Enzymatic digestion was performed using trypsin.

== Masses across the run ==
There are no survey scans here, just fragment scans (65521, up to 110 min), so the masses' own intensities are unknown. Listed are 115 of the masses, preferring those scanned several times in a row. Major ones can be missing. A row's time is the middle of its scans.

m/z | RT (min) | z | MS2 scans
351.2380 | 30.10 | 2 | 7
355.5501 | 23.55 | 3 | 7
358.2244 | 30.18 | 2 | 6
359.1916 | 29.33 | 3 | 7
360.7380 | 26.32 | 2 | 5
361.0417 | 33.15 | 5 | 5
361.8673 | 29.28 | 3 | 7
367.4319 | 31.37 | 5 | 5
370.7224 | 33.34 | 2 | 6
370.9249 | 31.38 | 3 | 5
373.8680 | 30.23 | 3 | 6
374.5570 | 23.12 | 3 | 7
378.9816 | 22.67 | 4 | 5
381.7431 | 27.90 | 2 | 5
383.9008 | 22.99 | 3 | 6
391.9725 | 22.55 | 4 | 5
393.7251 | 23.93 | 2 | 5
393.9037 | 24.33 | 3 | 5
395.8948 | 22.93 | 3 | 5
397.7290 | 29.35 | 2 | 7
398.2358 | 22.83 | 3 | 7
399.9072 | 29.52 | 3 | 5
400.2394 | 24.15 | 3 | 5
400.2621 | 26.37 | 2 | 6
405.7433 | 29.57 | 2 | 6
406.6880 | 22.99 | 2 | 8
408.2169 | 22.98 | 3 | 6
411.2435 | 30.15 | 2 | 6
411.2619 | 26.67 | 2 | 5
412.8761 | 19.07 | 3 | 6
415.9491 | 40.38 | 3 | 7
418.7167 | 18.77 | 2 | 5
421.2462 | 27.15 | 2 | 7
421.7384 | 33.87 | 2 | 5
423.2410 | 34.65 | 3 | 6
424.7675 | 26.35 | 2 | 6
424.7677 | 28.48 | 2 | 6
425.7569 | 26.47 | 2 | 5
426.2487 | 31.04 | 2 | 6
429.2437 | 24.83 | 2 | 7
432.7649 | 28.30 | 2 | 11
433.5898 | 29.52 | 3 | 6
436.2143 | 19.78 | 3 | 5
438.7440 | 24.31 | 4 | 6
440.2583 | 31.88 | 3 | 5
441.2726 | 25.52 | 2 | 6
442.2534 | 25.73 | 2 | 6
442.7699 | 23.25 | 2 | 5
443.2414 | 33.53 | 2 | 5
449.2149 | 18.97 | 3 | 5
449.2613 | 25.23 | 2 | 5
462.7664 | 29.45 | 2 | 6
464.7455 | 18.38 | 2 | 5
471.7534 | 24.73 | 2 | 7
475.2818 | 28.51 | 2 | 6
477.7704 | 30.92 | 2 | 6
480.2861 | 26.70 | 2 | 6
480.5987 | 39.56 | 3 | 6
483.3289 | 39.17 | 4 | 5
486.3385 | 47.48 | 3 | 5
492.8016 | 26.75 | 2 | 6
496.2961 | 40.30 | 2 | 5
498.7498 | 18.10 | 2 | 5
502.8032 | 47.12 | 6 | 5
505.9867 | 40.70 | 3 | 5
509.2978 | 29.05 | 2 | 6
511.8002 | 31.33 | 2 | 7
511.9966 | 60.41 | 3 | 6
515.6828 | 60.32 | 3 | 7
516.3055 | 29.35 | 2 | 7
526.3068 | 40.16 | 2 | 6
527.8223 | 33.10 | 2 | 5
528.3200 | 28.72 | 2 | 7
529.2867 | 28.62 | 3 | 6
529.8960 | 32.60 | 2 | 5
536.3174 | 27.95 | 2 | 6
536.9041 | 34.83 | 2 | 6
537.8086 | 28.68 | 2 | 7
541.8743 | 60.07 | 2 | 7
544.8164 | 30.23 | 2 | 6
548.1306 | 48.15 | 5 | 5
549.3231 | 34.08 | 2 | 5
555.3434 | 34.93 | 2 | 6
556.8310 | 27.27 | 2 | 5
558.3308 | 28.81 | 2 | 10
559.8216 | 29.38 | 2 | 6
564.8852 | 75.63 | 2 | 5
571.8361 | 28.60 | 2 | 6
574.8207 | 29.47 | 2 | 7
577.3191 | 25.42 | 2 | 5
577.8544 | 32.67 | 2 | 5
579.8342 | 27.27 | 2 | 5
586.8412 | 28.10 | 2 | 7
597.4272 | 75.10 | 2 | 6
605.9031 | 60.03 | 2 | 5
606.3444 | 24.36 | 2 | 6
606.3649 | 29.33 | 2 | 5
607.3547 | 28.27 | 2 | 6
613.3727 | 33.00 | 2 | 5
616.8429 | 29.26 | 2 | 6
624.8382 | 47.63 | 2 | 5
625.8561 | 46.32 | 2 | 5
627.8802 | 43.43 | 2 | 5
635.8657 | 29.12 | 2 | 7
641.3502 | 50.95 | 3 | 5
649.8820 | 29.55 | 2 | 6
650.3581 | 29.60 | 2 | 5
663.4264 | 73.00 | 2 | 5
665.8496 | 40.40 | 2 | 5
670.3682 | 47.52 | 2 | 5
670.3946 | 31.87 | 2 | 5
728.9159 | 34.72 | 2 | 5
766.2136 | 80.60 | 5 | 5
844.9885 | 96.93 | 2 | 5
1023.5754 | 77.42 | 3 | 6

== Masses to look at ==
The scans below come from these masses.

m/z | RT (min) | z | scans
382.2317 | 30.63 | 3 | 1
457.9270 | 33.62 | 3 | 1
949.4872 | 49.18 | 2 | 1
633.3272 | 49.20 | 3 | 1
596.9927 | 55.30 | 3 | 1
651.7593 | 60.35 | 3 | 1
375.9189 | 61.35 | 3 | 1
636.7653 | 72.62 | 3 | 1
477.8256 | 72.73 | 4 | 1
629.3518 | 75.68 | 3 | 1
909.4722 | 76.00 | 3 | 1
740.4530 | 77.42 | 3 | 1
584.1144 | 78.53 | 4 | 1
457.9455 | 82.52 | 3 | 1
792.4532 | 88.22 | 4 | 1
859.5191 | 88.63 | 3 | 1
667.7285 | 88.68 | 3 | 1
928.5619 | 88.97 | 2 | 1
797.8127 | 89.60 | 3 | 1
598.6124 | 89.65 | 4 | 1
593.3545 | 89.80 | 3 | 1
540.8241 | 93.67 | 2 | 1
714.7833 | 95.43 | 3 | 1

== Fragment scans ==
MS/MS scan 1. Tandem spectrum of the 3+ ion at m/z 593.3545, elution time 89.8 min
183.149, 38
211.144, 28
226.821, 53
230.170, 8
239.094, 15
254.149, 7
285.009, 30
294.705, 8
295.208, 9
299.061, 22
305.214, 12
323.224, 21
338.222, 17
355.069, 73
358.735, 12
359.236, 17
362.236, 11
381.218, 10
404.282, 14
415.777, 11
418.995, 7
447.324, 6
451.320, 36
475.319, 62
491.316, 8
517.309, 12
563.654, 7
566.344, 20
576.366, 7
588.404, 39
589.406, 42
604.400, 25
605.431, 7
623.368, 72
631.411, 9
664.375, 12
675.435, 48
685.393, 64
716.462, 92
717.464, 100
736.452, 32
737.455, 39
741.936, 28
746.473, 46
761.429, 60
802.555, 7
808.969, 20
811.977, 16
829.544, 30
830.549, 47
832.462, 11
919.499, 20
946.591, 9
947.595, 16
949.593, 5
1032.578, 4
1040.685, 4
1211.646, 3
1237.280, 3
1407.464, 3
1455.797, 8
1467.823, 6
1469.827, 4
Explained peaks:
m/z 359.24: y3
m/z 517.31: y5
m/z 664.38: y6
m/z 761.43: y7
m/z 381.22: y7^2
m/z 832.46: y8
m/z 919.50: y9
m/z 1032.58: y10
m/z 404.28: b1
m/z 491.32: b2
m/z 604.40: b3
m/z 675.44: b4
m/z 746.47: b5
m/z 946.59: b7
m/z 305.21: tag ion
Putative peptide: (tmtpro)-VSLAALSAPFSAALR
Match probability: 0.99
Lower-ranked matches: -

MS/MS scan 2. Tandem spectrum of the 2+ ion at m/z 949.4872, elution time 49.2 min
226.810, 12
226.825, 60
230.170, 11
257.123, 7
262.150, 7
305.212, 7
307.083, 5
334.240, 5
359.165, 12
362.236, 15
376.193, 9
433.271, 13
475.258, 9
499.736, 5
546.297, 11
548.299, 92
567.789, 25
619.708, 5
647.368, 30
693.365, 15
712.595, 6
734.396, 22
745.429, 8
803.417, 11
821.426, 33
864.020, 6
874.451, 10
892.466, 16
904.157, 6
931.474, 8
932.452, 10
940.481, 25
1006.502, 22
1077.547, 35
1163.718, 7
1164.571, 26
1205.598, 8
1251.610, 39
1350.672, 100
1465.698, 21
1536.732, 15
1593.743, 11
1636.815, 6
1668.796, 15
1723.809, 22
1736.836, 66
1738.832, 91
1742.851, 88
Explained peaks:
m/z 262.15: y2
m/z 376.19: y3
m/z 475.26: y4
m/z 546.30: y5
m/z 693.37: y6
m/z 1006.50: y10
m/z 1164.57: y12
m/z 1251.61: y13
m/z 1350.67: y14
m/z 1465.70: y15
m/z 1536.73: y16
m/z 362.24: b1
m/z 433.27: b2
m/z 548.30: b3
m/z 647.37: b4
m/z 734.40: b5
m/z 821.43: b6
m/z 892.47: b7
m/z 1077.55: b9
m/z 1205.60: b11
m/z 1636.82: b15
m/z 359.17: y3-NH3
m/z 932.45: y9-NH3
m/z 803.42: b6-H2O
m/z 874.45: b7-H2O
m/z 931.47: b8-H2O
m/z 334.24: a1
m/z 940.48: parent-H2O^2
m/z 257.12: internal-AGQ
m/z 305.21: tag ion
Putative peptide: (tmtpro)-GADVSSAGQGAFAVNSR
Match probability: 0.99
Lower-ranked matches: -

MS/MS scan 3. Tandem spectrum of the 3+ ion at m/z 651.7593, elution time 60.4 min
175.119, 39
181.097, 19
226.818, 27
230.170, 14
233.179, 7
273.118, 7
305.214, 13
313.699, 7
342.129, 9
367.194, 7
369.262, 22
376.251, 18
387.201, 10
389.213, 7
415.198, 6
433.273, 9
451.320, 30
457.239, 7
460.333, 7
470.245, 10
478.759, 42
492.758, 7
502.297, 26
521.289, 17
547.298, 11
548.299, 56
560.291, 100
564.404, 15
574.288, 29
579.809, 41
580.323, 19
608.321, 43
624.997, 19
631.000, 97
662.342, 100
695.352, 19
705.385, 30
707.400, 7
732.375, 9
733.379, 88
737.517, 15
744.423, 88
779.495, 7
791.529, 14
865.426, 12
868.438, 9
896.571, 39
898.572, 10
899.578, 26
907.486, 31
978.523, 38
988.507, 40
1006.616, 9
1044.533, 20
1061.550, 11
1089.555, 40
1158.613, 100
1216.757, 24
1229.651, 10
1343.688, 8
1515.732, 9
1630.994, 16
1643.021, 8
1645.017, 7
Explained peaks:
m/z 451.32: y1
m/z 564.40: y2
m/z 791.53: y5
m/z 1006.62: y7
m/z 1216.76: y9
m/z 737.52: b1
m/z 369.26: b1^2
m/z 305.21: tag ion
Putative peptide: (tmtpro)-K(tmtpro)PISQGGLLK(tmtpro)
Match probability: 0.90
Lower-ranked matches: -

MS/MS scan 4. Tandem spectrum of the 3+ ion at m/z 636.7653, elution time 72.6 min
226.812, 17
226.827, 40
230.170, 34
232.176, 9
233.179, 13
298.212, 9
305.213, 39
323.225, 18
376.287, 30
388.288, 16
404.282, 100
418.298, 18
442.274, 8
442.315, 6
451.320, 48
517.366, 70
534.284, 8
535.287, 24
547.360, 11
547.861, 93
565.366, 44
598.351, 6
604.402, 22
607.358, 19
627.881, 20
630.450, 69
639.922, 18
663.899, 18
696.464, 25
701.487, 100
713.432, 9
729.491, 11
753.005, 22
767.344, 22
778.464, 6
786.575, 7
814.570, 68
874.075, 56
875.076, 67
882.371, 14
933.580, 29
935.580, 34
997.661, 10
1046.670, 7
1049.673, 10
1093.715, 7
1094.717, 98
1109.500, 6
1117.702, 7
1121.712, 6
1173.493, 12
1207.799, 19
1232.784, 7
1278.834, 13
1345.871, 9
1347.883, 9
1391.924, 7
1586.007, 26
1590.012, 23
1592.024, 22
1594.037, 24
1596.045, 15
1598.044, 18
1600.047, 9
Explained peaks:
m/z 451.32: y1
m/z 442.32: y2^2
m/z 997.66: y3
m/z 1094.72: y4
m/z 547.86: y4^2
m/z 1207.80: y5
m/z 604.40: y5^2
m/z 1278.83: y6
m/z 639.92: y6^2
m/z 1391.92: y7
m/z 696.46: y7^2
m/z 753.01: y8^2
m/z 404.28: b1
m/z 517.37: b2
m/z 630.45: b3
m/z 701.49: b4
m/z 814.57: b5
m/z 729.49: b8^2
m/z 376.29: a1
m/z 786.58: a5
m/z 298.21: internal-ILA
m/z 305.21: tag ion
Putative peptide: (tmtpro)-VILALPNK(tmtpro)K(tmtpro)
Match probability: 0.99
Lower-ranked matches: -

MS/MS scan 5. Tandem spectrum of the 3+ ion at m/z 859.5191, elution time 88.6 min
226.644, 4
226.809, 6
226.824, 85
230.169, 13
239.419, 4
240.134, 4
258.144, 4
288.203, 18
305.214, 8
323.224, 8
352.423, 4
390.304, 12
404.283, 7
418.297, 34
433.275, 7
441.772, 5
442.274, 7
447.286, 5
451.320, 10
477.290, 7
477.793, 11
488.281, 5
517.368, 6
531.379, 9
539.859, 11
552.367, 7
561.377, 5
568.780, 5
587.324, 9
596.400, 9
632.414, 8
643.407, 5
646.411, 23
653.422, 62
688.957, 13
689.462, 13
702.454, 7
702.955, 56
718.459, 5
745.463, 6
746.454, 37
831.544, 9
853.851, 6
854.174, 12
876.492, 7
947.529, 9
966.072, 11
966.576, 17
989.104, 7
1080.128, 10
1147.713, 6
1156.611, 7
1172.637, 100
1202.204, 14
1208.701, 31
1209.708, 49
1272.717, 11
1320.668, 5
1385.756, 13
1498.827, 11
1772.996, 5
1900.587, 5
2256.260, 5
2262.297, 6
Explained peaks:
m/z 288.20: y2
m/z 488.28: y4
m/z 876.49: y7
m/z 947.53: y8
m/z 1172.64: y10
m/z 1385.76: y12
m/z 1498.83: y13
m/z 966.07: y14^2
m/z 1080.13: y16^2
m/z 418.30: b1
m/z 531.38: b2
m/z 646.41: b3
m/z 539.86: b4^2
m/z 596.40: b5^2
m/z 653.42: b6^2
m/z 702.96: b7^2
m/z 390.30: a1
m/z 305.21: tag ion
m/z 966.58: y14^2 isotope
Putative peptide: (tmtpro)-ILDK(tmtpro)LNVPQAQFLAELR
Match probability: 0.99
Lower-ranked matches: -

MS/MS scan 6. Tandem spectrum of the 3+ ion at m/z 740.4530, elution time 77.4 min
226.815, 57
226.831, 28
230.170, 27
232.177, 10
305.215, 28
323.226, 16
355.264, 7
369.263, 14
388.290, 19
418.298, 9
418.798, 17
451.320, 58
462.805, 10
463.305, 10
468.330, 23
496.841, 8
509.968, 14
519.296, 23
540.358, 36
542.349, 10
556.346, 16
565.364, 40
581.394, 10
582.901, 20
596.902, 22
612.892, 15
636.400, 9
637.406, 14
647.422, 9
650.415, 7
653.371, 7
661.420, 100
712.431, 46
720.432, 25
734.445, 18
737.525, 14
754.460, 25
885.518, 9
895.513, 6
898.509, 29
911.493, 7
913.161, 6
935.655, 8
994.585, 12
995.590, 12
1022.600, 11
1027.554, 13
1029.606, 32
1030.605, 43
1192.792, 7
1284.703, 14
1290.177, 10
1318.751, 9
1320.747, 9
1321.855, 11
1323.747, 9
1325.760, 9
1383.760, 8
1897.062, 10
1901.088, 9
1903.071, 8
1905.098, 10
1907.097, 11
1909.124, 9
Explained peaks:
m/z 451.32: y1
m/z 565.36: y2
m/z 712.43: y3
m/z 898.51: y4
m/z 1027.55: y5
m/z 1284.70: y8
m/z 1383.76: y9
m/z 737.53: b1
m/z 369.26: b1^2
m/z 418.80: b2^2
m/z 935.66: b3
m/z 468.33: b3^2
m/z 496.84: b4^2
m/z 540.36: b5^2
m/z 1192.79: b6
m/z 596.90: b6^2
m/z 661.42: b7^2
m/z 754.46: b8^2
m/z 734.45: parent-H2O^3
m/z 305.22: tag ion
Putative peptide: (tmtpro)-K(tmtpro)VVGSIEWFNK(tmtpro)
Match probability: 0.99
Lower-ranked matches: -

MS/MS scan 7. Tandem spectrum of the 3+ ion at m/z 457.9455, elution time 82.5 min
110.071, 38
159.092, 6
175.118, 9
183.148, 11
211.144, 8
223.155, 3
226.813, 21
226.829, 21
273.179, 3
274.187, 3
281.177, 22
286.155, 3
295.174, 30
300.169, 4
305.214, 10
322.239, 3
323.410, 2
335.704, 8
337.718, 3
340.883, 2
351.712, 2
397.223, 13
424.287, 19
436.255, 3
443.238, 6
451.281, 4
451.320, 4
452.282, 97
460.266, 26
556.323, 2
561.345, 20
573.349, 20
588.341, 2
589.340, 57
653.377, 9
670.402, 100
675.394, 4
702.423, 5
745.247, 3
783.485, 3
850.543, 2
Explained peaks:
m/z 175.12: y1
m/z 274.19: y2
m/z 460.27: y3
m/z 573.35: y4
m/z 670.40: y5
m/z 335.70: y5^2
m/z 783.49: y6
m/z 452.28: b1
m/z 589.34: b2
m/z 295.17: b2^2
m/z 702.42: b3
m/z 351.71: b3^2
m/z 443.24: y3-NH3
m/z 556.32: y4-NH3
m/z 653.38: y5-NH3
m/z 424.29: a1
m/z 561.35: a2
m/z 183.15: internal-IP-CO
m/z 211.14: internal-IP
m/z 286.16: internal-WV
m/z 300.17: internal-LW
m/z 397.22: internal-PLW
m/z 110.07: Imm-H
m/z 159.09: Imm-W
m/z 305.21: tag ion
Putative peptide: (tmtpro)-FHIPLWVR
Match probability: 0.99
Lower-ranked matches: -

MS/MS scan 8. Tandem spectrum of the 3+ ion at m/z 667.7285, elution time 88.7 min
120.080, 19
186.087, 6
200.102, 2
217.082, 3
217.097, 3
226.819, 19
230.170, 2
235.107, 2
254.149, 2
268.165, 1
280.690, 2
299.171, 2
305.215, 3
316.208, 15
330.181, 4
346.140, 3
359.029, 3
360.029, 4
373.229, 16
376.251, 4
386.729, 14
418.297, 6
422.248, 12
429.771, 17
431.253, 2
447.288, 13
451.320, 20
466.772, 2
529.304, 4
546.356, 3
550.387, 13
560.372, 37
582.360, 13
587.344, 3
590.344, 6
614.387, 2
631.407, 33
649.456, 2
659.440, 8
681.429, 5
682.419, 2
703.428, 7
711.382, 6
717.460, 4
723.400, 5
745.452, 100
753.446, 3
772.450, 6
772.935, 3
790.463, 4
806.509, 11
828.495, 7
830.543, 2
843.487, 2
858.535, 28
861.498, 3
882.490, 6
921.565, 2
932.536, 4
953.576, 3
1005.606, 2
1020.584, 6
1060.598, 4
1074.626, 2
Explained peaks:
m/z 451.32: y1
m/z 582.36: y2
m/z 681.43: y3
m/z 828.50: y4
m/z 590.34: b3
m/z 703.43: b4
m/z 790.46: b5
m/z 861.50: b6
m/z 932.54: b7
m/z 1060.60: b8
m/z 772.45: b5-H2O
m/z 843.49: b6-H2O
m/z 120.08: Imm-F
m/z 305.22: tag ion
Putative peptide: (tmtpro)-DLGLSAAQIFVMK(tmtpro)
Match probability: 0.98
Lower-ranked matches: -
Likely co-fragmented peptide: (tmtpro)-IAGLFFQTGNVVK(tmtpro)/3 at m/z 668.07, with b3 546.36, y2 550.39, y3 649.46, b4 659.44, b5 806.51, y6 921.57, b6 953.58

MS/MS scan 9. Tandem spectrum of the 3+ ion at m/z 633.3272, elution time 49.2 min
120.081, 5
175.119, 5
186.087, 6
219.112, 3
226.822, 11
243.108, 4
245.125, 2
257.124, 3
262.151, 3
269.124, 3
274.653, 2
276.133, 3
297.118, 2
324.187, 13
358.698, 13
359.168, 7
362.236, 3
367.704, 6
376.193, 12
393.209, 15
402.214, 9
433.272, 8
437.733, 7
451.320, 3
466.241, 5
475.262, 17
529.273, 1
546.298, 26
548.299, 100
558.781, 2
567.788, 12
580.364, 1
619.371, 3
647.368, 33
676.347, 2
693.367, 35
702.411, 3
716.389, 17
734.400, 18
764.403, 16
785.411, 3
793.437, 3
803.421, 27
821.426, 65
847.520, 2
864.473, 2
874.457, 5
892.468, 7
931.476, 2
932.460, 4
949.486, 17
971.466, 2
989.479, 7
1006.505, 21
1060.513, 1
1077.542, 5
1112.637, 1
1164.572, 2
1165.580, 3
The same neutral mass as scan 2, in a different charge state and at about the same time. Recurring here: that scan's b9, y2, y3, y4, y5, y6, y10 and y12.
Explained peaks:
m/z 175.12: y1
m/z 262.15: y2
m/z 376.19: y3
m/z 475.26: y4
m/z 546.30: y5
m/z 693.37: y6
m/z 764.40: y7
m/z 1006.51: y10
m/z 1164.57: y12
m/z 362.24: b1
m/z 433.27: b2
m/z 548.30: b3
m/z 647.37: b4
m/z 734.40: b5
m/z 821.43: b6
m/z 892.47: b7
m/z 949.49: b8
m/z 1077.54: b9
m/z 245.13: y2-NH3
m/z 359.17: y3-NH3
m/z 529.27: y5-NH3
m/z 402.21: y8-H2O^2
m/z 932.46: y9-NH3
m/z 466.24: y9-H2O^2
m/z 989.48: y10-NH3
m/z 716.39: b5-H2O
m/z 803.42: b6-H2O
m/z 874.46: b7-H2O
m/z 931.48: b8-H2O
m/z 1060.51: b9-NH3
m/z 619.37: a4
m/z 793.44: a6
m/z 864.47: a7
m/z 186.09: internal-GQ
m/z 219.11: internal-AF
m/z 243.11: internal-GQG
m/z 257.12: internal-AGQ
m/z 276.13: internal-GAF
m/z 120.08: Imm-F
Putative peptide: (tmtpro)-GADVSSAGQGAFAVNSR
Match probability: 0.99
Lower-ranked matches: -

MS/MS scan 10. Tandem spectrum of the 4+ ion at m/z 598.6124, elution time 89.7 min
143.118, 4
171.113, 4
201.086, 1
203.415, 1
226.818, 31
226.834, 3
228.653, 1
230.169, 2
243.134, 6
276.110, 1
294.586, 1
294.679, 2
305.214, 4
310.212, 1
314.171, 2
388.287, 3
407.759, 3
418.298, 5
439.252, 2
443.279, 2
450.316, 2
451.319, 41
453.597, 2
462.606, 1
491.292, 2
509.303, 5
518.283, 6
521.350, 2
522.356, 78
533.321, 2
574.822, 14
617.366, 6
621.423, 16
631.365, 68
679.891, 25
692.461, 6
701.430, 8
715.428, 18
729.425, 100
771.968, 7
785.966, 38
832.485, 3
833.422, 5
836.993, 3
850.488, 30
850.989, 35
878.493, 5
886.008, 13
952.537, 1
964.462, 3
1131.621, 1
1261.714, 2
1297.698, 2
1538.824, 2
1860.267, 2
Explained peaks:
m/z 451.32: y1
m/z 522.36: y2
m/z 621.42: y3
m/z 692.46: y4
m/z 418.30: b1
m/z 509.30: b6^2
m/z 574.82: b7^2
m/z 1261.71: b8
m/z 631.37: b8^2
m/z 679.89: b9^2
m/z 729.43: b10^2
m/z 785.97: b11^2
m/z 850.49: b12^2
m/z 886.01: b13^2
m/z 715.43: b4-NH3
m/z 1131.62: b7-NH3
m/z 143.12: internal-AV-CO
m/z 171.11: internal-AV
m/z 201.09: internal-EA
m/z 243.13: internal-LE
m/z 310.21: internal-LPV
m/z 314.17: internal-LEA
m/z 439.25: internal-PVLE
m/z 305.21: tag ion
m/z 850.99: b12^2 isotope
Putative peptide: (tmtpro)-ISNIREMLPVLEAVAK(tmtpro)
Match probability: 0.99
Lower-ranked matches: -

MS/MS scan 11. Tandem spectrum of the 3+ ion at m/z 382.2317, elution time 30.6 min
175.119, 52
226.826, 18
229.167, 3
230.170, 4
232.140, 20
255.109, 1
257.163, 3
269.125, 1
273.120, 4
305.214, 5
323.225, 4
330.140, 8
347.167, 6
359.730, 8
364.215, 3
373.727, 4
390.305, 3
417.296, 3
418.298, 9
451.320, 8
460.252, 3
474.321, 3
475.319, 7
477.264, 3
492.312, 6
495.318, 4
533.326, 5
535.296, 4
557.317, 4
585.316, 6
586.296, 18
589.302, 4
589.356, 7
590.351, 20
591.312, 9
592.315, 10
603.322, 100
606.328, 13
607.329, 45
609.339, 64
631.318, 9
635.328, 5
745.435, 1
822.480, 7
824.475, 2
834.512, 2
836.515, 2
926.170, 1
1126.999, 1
Explained peaks: none
Putative peptide: no peptide assigned

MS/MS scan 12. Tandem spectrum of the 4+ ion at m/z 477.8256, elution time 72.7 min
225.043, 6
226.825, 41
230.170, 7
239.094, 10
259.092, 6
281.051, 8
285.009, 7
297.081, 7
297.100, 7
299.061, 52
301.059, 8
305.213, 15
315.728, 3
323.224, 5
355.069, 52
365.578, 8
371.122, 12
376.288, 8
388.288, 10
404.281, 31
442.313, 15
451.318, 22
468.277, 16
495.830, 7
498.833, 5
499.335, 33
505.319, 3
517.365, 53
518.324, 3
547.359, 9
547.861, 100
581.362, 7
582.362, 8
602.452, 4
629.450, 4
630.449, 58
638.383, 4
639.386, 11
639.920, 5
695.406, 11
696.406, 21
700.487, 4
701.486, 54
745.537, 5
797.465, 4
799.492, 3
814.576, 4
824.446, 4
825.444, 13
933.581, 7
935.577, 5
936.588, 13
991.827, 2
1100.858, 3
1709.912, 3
The same neutral mass as scan 4, in a different charge state and at about the same time. The peaks in common include scan 4's b2, b3, b4, b5, y1, y2^2, y4^2 and y6^2.
Explained peaks:
m/z 451.32: y1
m/z 442.31: y2^2
m/z 499.34: y3^2
m/z 547.86: y4^2
m/z 365.58: y4^3
m/z 639.92: y6^2
m/z 404.28: b1
m/z 517.37: b2
m/z 630.45: b3
m/z 701.49: b4
m/z 814.58: b5
m/z 376.29: a1
m/z 602.45: a3
m/z 305.21: tag ion
Putative peptide: (tmtpro)-VILALPNK(tmtpro)K(tmtpro)
Match probability: 0.99
Lower-ranked matches: -

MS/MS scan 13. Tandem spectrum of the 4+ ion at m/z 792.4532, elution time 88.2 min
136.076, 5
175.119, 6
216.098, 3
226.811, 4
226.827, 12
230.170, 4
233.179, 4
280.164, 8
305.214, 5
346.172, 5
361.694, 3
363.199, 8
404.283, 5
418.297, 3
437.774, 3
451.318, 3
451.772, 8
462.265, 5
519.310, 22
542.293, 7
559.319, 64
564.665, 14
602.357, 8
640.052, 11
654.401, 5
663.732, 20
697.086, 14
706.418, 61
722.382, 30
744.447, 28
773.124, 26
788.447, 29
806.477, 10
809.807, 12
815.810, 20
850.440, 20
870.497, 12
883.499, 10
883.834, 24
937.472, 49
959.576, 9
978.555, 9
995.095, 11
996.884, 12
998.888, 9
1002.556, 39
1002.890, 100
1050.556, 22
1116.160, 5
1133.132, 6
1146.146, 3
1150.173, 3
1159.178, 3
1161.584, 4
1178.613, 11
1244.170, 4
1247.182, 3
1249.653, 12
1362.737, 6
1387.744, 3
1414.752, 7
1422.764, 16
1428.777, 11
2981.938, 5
Explained peaks:
m/z 175.12: y1
m/z 363.20: y3
m/z 462.27: y4
m/z 559.32: y5
m/z 280.16: y5^2
m/z 722.38: y6
m/z 361.69: y6^2
m/z 850.44: y7
m/z 937.47: y8
m/z 1050.56: y9
m/z 1178.61: y10
m/z 1249.65: y11
m/z 1362.74: y12
m/z 1133.13: y17^2
m/z 883.50: y20^3
m/z 404.28: b1
m/z 519.31: b2
m/z 451.77: b5^2
m/z 564.67: b9^3
m/z 602.36: b10^3
m/z 959.58: b11^2
m/z 640.05: b11^3
m/z 995.10: b12^2
m/z 663.73: b12^3
m/z 706.42: b13^3
m/z 1159.18: b15^2
m/z 773.12: b15^3
m/z 815.81: b16^3
m/z 346.17: y3-NH3
m/z 542.29: y5-NH3
m/z 1161.58: y10-NH3
m/z 1150.17: b15-H2O^2
m/z 216.10: internal-SQ
m/z 806.48: internal-MK(tmtpro)EI
m/z 136.08: Imm-Y
m/z 305.21: tag ion
m/z 883.83: y20^3 isotope
Putative peptide: (tmtpro)-VDLNRPMK(tmtpro)EILAQLSQYPVSTR
Match probability: 0.99
Lower-ranked matches: -

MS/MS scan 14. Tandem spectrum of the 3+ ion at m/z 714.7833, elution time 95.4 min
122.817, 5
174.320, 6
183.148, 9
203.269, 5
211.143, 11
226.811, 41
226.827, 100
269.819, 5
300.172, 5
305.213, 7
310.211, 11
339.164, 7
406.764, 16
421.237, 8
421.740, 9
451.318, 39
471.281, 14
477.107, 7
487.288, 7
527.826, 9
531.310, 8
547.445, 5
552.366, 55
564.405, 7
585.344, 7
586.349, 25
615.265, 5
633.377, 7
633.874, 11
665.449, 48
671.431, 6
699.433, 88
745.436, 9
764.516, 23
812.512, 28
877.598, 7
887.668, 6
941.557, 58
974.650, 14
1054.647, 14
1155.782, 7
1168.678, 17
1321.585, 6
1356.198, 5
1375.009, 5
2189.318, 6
Explained peaks:
m/z 451.32: y1
m/z 552.37: y2
m/z 665.45: y3
m/z 764.52: y4
m/z 877.60: y5
m/z 974.65: y6
m/z 586.35: b3
m/z 699.43: b4
m/z 812.51: b5
m/z 941.56: b6
m/z 1054.65: b7
m/z 1168.68: b8
m/z 183.15: internal-PL-CO
m/z 211.14: internal-PL
m/z 310.21: internal-PLV
m/z 305.21: tag ion
Putative peptide: (tmtpro)-D(-h2o)LALIEINPLVITK(tmtpro)
Match probability: 0.85
Lower-ranked matches: -

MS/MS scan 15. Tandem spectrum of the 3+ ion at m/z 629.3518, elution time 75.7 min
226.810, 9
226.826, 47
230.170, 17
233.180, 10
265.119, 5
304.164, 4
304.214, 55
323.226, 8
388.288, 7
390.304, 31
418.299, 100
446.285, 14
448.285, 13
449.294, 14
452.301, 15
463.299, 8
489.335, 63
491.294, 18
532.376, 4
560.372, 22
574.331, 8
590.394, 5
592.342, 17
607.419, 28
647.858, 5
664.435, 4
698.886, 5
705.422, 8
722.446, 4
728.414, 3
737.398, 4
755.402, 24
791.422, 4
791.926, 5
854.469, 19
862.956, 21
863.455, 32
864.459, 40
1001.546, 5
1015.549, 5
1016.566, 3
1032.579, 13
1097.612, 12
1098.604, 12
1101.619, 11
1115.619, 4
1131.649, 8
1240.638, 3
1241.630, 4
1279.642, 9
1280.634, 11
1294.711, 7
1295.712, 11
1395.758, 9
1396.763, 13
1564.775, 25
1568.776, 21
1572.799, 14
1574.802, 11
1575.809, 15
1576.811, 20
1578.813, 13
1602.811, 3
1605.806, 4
Explained peaks:
m/z 607.42: y2
m/z 304.21: y2^2
m/z 722.45: y3
m/z 1032.58: y5
m/z 1131.65: y6
m/z 1294.71: y7
m/z 647.86: y7^2
m/z 1395.76: y8
m/z 491.29: b1
m/z 592.34: b2
m/z 755.40: b3
m/z 854.47: b4
m/z 1001.55: b5
m/z 1279.64: b7
m/z 590.39: y2-NH3
m/z 705.42: y3-NH3
m/z 1015.55: y5-NH3
m/z 574.33: b2-H2O
m/z 737.40: b3-H2O
m/z 463.30: a1
m/z 1280.63: b7 isotope
m/z 1396.76: y8 isotope
Putative peptide: (tmtpro)-WTYVFYDK(tmtpro)R
Match probability: 0.99
Lower-ranked matches: -

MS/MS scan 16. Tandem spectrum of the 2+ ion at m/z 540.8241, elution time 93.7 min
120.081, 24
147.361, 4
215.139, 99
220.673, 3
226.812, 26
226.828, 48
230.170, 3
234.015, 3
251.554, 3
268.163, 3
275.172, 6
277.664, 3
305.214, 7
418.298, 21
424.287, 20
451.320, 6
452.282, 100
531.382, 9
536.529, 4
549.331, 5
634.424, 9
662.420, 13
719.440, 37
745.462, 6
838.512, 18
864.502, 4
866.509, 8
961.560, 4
Explained peaks:
m/z 215.14: y2
m/z 452.28: b1
m/z 549.33: b2
m/z 662.42: b3
m/z 719.44: b4
m/z 866.51: b5
m/z 424.29: a1
m/z 634.42: a3
m/z 838.51: a5
m/z 268.16: internal-PIG
m/z 120.08: Imm-F
m/z 305.21: tag ion
Putative peptide: (tmtpro)-FPIGFPV
Match probability: 0.65
Lower-ranked matches: -

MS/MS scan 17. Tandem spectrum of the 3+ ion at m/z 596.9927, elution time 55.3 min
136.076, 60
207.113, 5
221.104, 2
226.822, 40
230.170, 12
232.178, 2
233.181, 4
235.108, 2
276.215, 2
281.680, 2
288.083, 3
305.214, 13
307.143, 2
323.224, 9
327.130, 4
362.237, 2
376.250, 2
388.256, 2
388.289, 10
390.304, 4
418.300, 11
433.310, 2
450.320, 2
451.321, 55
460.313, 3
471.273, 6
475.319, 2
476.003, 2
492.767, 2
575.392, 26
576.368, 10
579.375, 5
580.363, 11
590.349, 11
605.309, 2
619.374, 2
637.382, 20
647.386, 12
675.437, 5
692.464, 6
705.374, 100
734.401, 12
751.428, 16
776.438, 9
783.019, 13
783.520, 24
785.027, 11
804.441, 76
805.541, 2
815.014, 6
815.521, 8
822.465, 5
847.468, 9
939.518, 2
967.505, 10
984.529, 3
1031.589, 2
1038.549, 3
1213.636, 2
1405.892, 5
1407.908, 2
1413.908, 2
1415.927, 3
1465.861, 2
Explained peaks:
m/z 451.32: y1
m/z 580.36: y2
m/z 637.38: y3
m/z 751.43: y4
m/z 822.47: y5
m/z 418.30: b1
m/z 475.32: b2
m/z 590.35: b3
m/z 705.37: b4
m/z 804.44: b5
m/z 967.51: b6
m/z 1038.55: b7
m/z 433.31: y1-H2O
m/z 281.68: y2-H2O^2
m/z 619.37: y3-H2O
m/z 734.40: y4-NH3
m/z 390.30: a1
m/z 939.52: a6
m/z 207.11: internal-YA-CO
m/z 235.11: internal-YA
m/z 288.08: internal-GDD
m/z 136.08: Imm-Y
m/z 305.21: tag ion
Putative peptide: (tmtpro)-IGDDVYANGEK(tmtpro)
Match probability: 0.99
Lower-ranked matches: -
Likely co-fragmented peptide: (tmtpro)-TVAVEHAEPVYLR/3 at m/z 596.67, with b3 576.37, y5 647.39, b4 675.44, y7 847.47, y8 984.53

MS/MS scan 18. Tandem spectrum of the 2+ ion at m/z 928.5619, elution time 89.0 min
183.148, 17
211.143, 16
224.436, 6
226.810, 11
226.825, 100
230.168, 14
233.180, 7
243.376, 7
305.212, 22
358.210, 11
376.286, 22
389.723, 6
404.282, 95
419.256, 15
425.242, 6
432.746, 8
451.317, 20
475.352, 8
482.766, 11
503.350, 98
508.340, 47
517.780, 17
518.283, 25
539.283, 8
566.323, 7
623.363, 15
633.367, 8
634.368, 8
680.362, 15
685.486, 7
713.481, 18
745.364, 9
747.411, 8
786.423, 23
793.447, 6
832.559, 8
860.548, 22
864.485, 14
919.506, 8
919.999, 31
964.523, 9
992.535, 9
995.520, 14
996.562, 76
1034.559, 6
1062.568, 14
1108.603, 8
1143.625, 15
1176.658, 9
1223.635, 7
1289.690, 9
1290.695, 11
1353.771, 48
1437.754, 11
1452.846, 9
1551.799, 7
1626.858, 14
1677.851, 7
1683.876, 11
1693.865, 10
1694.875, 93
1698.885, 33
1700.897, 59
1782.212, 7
Explained peaks:
m/z 451.32: y1
m/z 508.34: y2
m/z 623.36: y3
m/z 786.42: y4
m/z 996.56: y6
m/z 1143.63: y7
m/z 1353.77: y9
m/z 1452.85: y10
m/z 404.28: b1
m/z 503.35: b2
m/z 713.48: b4
m/z 860.55: b5
m/z 376.29: a1
m/z 475.35: a2
m/z 685.49: a4
m/z 832.56: a5
m/z 358.21: internal-PLF
m/z 305.21: tag ion
Putative peptide: (tmtpro)-VVPLFPIYDGK(tmtpro)
Match probability: 0.99
Lower-ranked matches: -

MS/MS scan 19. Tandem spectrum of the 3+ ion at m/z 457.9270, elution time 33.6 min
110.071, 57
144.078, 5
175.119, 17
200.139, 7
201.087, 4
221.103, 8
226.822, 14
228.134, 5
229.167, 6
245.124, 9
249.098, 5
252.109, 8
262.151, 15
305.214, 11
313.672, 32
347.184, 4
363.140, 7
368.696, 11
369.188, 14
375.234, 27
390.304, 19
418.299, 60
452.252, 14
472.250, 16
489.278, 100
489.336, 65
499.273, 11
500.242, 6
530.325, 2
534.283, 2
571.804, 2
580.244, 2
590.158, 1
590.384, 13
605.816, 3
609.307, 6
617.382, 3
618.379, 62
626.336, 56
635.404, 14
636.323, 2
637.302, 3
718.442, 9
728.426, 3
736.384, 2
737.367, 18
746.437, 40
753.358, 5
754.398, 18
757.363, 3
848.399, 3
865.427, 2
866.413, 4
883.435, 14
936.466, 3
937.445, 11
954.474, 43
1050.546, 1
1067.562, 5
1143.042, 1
Explained peaks:
m/z 175.12: y1
m/z 262.15: y2
m/z 375.23: y3
m/z 489.28: y4
m/z 626.34: y5
m/z 313.67: y5^2
m/z 754.40: y6
m/z 883.44: y7
m/z 954.47: y8
m/z 418.30: b1
m/z 489.34: b2
m/z 618.38: b3
m/z 746.44: b4
m/z 499.27: b6^2
m/z 245.12: y2-NH3
m/z 472.25: y4-NH3
m/z 609.31: y5-NH3
m/z 736.38: y6-H2O
m/z 737.37: y6-NH3
m/z 368.70: y6-H2O^2
m/z 369.19: y6-NH3^2
m/z 865.43: y7-H2O
m/z 866.41: y7-NH3
m/z 936.47: y8-H2O
m/z 937.45: y8-NH3
m/z 728.43: b4-H2O
m/z 390.30: a1
m/z 590.38: a3
m/z 718.44: a4
m/z 452.25: parent-NH3^3
m/z 200.14: internal-NI-CO
m/z 201.09: internal-AE
m/z 228.13: internal-NI
m/z 252.11: internal-HN
m/z 110.07: Imm-H
m/z 305.21: tag ion
Putative peptide: (tmtpro)-IAEQHNISR
Match probability: 0.99
Lower-ranked matches: -

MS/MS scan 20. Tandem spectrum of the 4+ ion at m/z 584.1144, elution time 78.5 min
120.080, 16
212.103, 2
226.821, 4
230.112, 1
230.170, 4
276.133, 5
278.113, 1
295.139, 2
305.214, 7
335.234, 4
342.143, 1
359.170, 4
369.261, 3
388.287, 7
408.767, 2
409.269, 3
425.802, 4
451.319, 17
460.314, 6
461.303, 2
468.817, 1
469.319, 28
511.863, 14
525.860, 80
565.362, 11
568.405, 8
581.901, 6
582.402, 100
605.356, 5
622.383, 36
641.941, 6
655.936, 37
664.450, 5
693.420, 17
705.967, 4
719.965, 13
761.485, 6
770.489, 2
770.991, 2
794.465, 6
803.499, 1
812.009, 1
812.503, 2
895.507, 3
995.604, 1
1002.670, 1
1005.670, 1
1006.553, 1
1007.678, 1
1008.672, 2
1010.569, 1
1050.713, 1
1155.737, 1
Explained peaks:
m/z 451.32: y1
m/z 565.36: y2
m/z 622.38: y3
m/z 693.42: y4
m/z 794.47: y5
m/z 895.51: y6
m/z 369.26: b1^2
m/z 425.80: b2^2
m/z 469.32: b3^2
m/z 1050.71: b4
m/z 525.86: b4^2
m/z 582.40: b5^2
m/z 655.94: b6^2
m/z 719.97: b7^2
m/z 770.49: b8^2
m/z 605.36: y3-NH3
m/z 1006.55: y7-NH3
m/z 460.31: b3-H2O^2
m/z 761.49: b8-H2O^2
m/z 812.01: b9-H2O^2
m/z 812.50: b9-NH3^2
m/z 212.10: internal-QT-H2O
m/z 230.11: internal-QT
m/z 276.13: internal-FQ
m/z 120.08: Imm-F
m/z 305.21: tag ion
m/z 770.99: b8^2 isotope
Putative peptide: (tmtpro)-K(tmtpro)LSIIFQTTAGNK(tmtpro)
Match probability: 0.99
Lower-ranked matches: -

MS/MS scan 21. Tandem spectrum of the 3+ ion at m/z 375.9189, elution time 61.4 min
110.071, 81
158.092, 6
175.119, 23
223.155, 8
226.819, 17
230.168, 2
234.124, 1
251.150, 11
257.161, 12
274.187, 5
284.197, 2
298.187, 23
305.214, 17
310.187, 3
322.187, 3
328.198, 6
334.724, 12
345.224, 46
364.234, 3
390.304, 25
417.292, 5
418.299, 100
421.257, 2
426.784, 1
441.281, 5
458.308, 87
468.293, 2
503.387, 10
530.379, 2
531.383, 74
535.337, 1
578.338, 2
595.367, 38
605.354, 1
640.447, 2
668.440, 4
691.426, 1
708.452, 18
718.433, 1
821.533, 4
Explained peaks:
m/z 175.12: y1
m/z 274.19: y2
m/z 345.22: y3
m/z 458.31: y4
m/z 595.37: y5
m/z 298.19: y5^2
m/z 708.45: y6
m/z 418.30: b1
m/z 531.38: b2
m/z 668.44: b3
m/z 334.72: b3^2
m/z 426.78: b5^2
m/z 158.09: y1-NH3
m/z 257.16: y2-NH3
m/z 328.20: y3-NH3
m/z 441.28: y4-NH3
m/z 578.34: y5-NH3
m/z 691.43: y6-NH3
m/z 390.30: a1
m/z 503.39: a2
m/z 640.45: a3
m/z 223.16: internal-IH-CO
m/z 251.15: internal-IH
m/z 284.20: internal-LAV
m/z 322.19: internal-HLA
m/z 364.23: internal-IHL
m/z 421.26: internal-HLAV
m/z 110.07: Imm-H
m/z 305.21: tag ion
Putative peptide: (tmtpro)-LIHLAVR
Match probability: 0.99
Lower-ranked matches: -

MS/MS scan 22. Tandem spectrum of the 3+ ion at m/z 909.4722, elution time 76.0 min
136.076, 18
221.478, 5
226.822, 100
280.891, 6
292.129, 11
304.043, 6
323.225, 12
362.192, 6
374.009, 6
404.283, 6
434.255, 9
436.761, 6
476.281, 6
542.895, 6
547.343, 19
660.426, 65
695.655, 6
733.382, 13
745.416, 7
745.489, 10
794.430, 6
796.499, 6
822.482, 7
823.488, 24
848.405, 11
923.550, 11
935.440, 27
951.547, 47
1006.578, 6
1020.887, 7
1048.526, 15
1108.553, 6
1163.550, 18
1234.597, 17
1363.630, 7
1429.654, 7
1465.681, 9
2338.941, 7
Explained peaks:
m/z 476.28: y4
m/z 733.38: y6
m/z 848.41: y7
m/z 935.44: y8
m/z 1048.53: y9
m/z 1163.55: y10
m/z 1234.60: y11
m/z 1363.63: y12
m/z 434.26: b1
m/z 547.34: b2
m/z 660.43: b3
m/z 823.49: b4
m/z 951.55: b5
m/z 923.55: a5
m/z 292.13: internal-YQ
m/z 136.08: Imm-Y
Putative peptide: (tmtpro)-ELIYQPTLTEADLSDEQTVTR
Match probability: 0.99
Lower-ranked matches: -

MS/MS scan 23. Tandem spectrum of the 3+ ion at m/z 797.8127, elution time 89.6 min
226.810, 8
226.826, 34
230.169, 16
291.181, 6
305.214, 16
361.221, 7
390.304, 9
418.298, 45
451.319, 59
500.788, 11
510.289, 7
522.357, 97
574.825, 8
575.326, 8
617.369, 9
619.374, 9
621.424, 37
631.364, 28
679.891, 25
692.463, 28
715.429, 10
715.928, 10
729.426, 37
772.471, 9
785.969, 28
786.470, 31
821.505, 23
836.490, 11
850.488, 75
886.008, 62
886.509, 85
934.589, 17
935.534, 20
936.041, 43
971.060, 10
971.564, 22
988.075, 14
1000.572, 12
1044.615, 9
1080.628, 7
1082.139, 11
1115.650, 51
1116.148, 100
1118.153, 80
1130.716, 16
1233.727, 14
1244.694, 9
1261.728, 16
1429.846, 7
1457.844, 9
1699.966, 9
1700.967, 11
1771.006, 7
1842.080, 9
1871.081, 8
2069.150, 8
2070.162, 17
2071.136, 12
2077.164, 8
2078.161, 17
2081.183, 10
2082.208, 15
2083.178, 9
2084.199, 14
Same neutral mass as scan 10, in a different charge state and at about the same time. Recurring here: scan 10's b10^2, b11^2, b12^2, b13^2, y1, y2, y3 and y4.
Explained peaks:
m/z 451.32: y1
m/z 522.36: y2
m/z 621.42: y3
m/z 692.46: y4
m/z 821.51: y5
m/z 934.59: y6
m/z 1130.72: y8
m/z 418.30: b1
m/z 619.37: b3
m/z 574.83: b7^2
m/z 1261.73: b8
m/z 631.36: b8^2
m/z 679.89: b9^2
m/z 1457.84: b10
m/z 729.43: b10^2
m/z 785.97: b11^2
m/z 1699.97: b12
m/z 850.49: b12^2
m/z 1771.01: b13
m/z 886.01: b13^2
m/z 935.53: b14^2
m/z 971.06: b15^2
m/z 715.43: b4-NH3
m/z 1000.57: b6-NH3
m/z 500.79: b6-NH3^2
m/z 1244.69: b8-NH3
m/z 390.30: a1
m/z 1233.73: a8
m/z 1429.85: a10
m/z 510.29: internal-PVLEA
m/z 305.21: tag ion
m/z 575.33: b7^2 isotope
m/z 786.47: b11^2 isotope
m/z 886.51: b13^2 isotope
m/z 936.04: b14^2 isotope
m/z 971.56: b15^2 isotope
m/z 1700.97: b12 isotope
Putative peptide: (tmtpro)-ISNIREMLPVLEAVAK(tmtpro)
Match probability: 0.99
Lower-ranked matches: -

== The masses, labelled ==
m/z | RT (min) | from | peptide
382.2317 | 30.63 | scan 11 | unassigned
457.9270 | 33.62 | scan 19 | (tmtpro)-IAEQHNISR
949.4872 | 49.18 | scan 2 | (tmtpro)-GADVSSAGQGAFAVNSR
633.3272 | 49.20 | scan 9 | (tmtpro)-GADVSSAGQGAFAVNSR
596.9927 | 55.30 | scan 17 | (tmtpro)-IGDDVYANGEK(tmtpro)
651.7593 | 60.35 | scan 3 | (tmtpro)-K(tmtpro)PISQGGLLK(tmtpro)
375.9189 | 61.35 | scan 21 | (tmtpro)-LIHLAVR
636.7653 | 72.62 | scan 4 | (tmtpro)-VILALPNK(tmtpro)K(tmtpro)
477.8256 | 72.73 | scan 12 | (tmtpro)-VILALPNK(tmtpro)K(tmtpro)
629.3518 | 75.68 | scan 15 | (tmtpro)-WTYVFYDK(tmtpro)R
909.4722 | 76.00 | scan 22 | (tmtpro)-ELIYQPTLTEADLSDEQTVTR
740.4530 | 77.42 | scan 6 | (tmtpro)-K(tmtpro)VVGSIEWFNK(tmtpro)
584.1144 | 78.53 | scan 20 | (tmtpro)-K(tmtpro)LSIIFQTTAGNK(tmtpro)
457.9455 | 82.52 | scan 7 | (tmtpro)-FHIPLWVR
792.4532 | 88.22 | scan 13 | (tmtpro)-VDLNRPMK(tmtpro)EILAQLSQYPVSTR
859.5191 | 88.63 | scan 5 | (tmtpro)-ILDK(tmtpro)LNVPQAQFLAELR
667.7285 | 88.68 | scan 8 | (tmtpro)-DLGLSAAQIFVMK(tmtpro)
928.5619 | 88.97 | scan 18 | (tmtpro)-VVPLFPIYDGK(tmtpro)
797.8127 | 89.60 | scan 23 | (tmtpro)-ISNIREMLPVLEAVAK(tmtpro)
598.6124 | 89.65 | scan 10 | (tmtpro)-ISNIREMLPVLEAVAK(tmtpro)
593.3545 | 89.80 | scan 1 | (tmtpro)-VSLAALSAPFSAALR
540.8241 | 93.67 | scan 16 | (tmtpro)-FPIGFPV (uncertain)
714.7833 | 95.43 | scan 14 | (tmtpro)-D(-h2o)LALIEINPLVITK(tmtpro)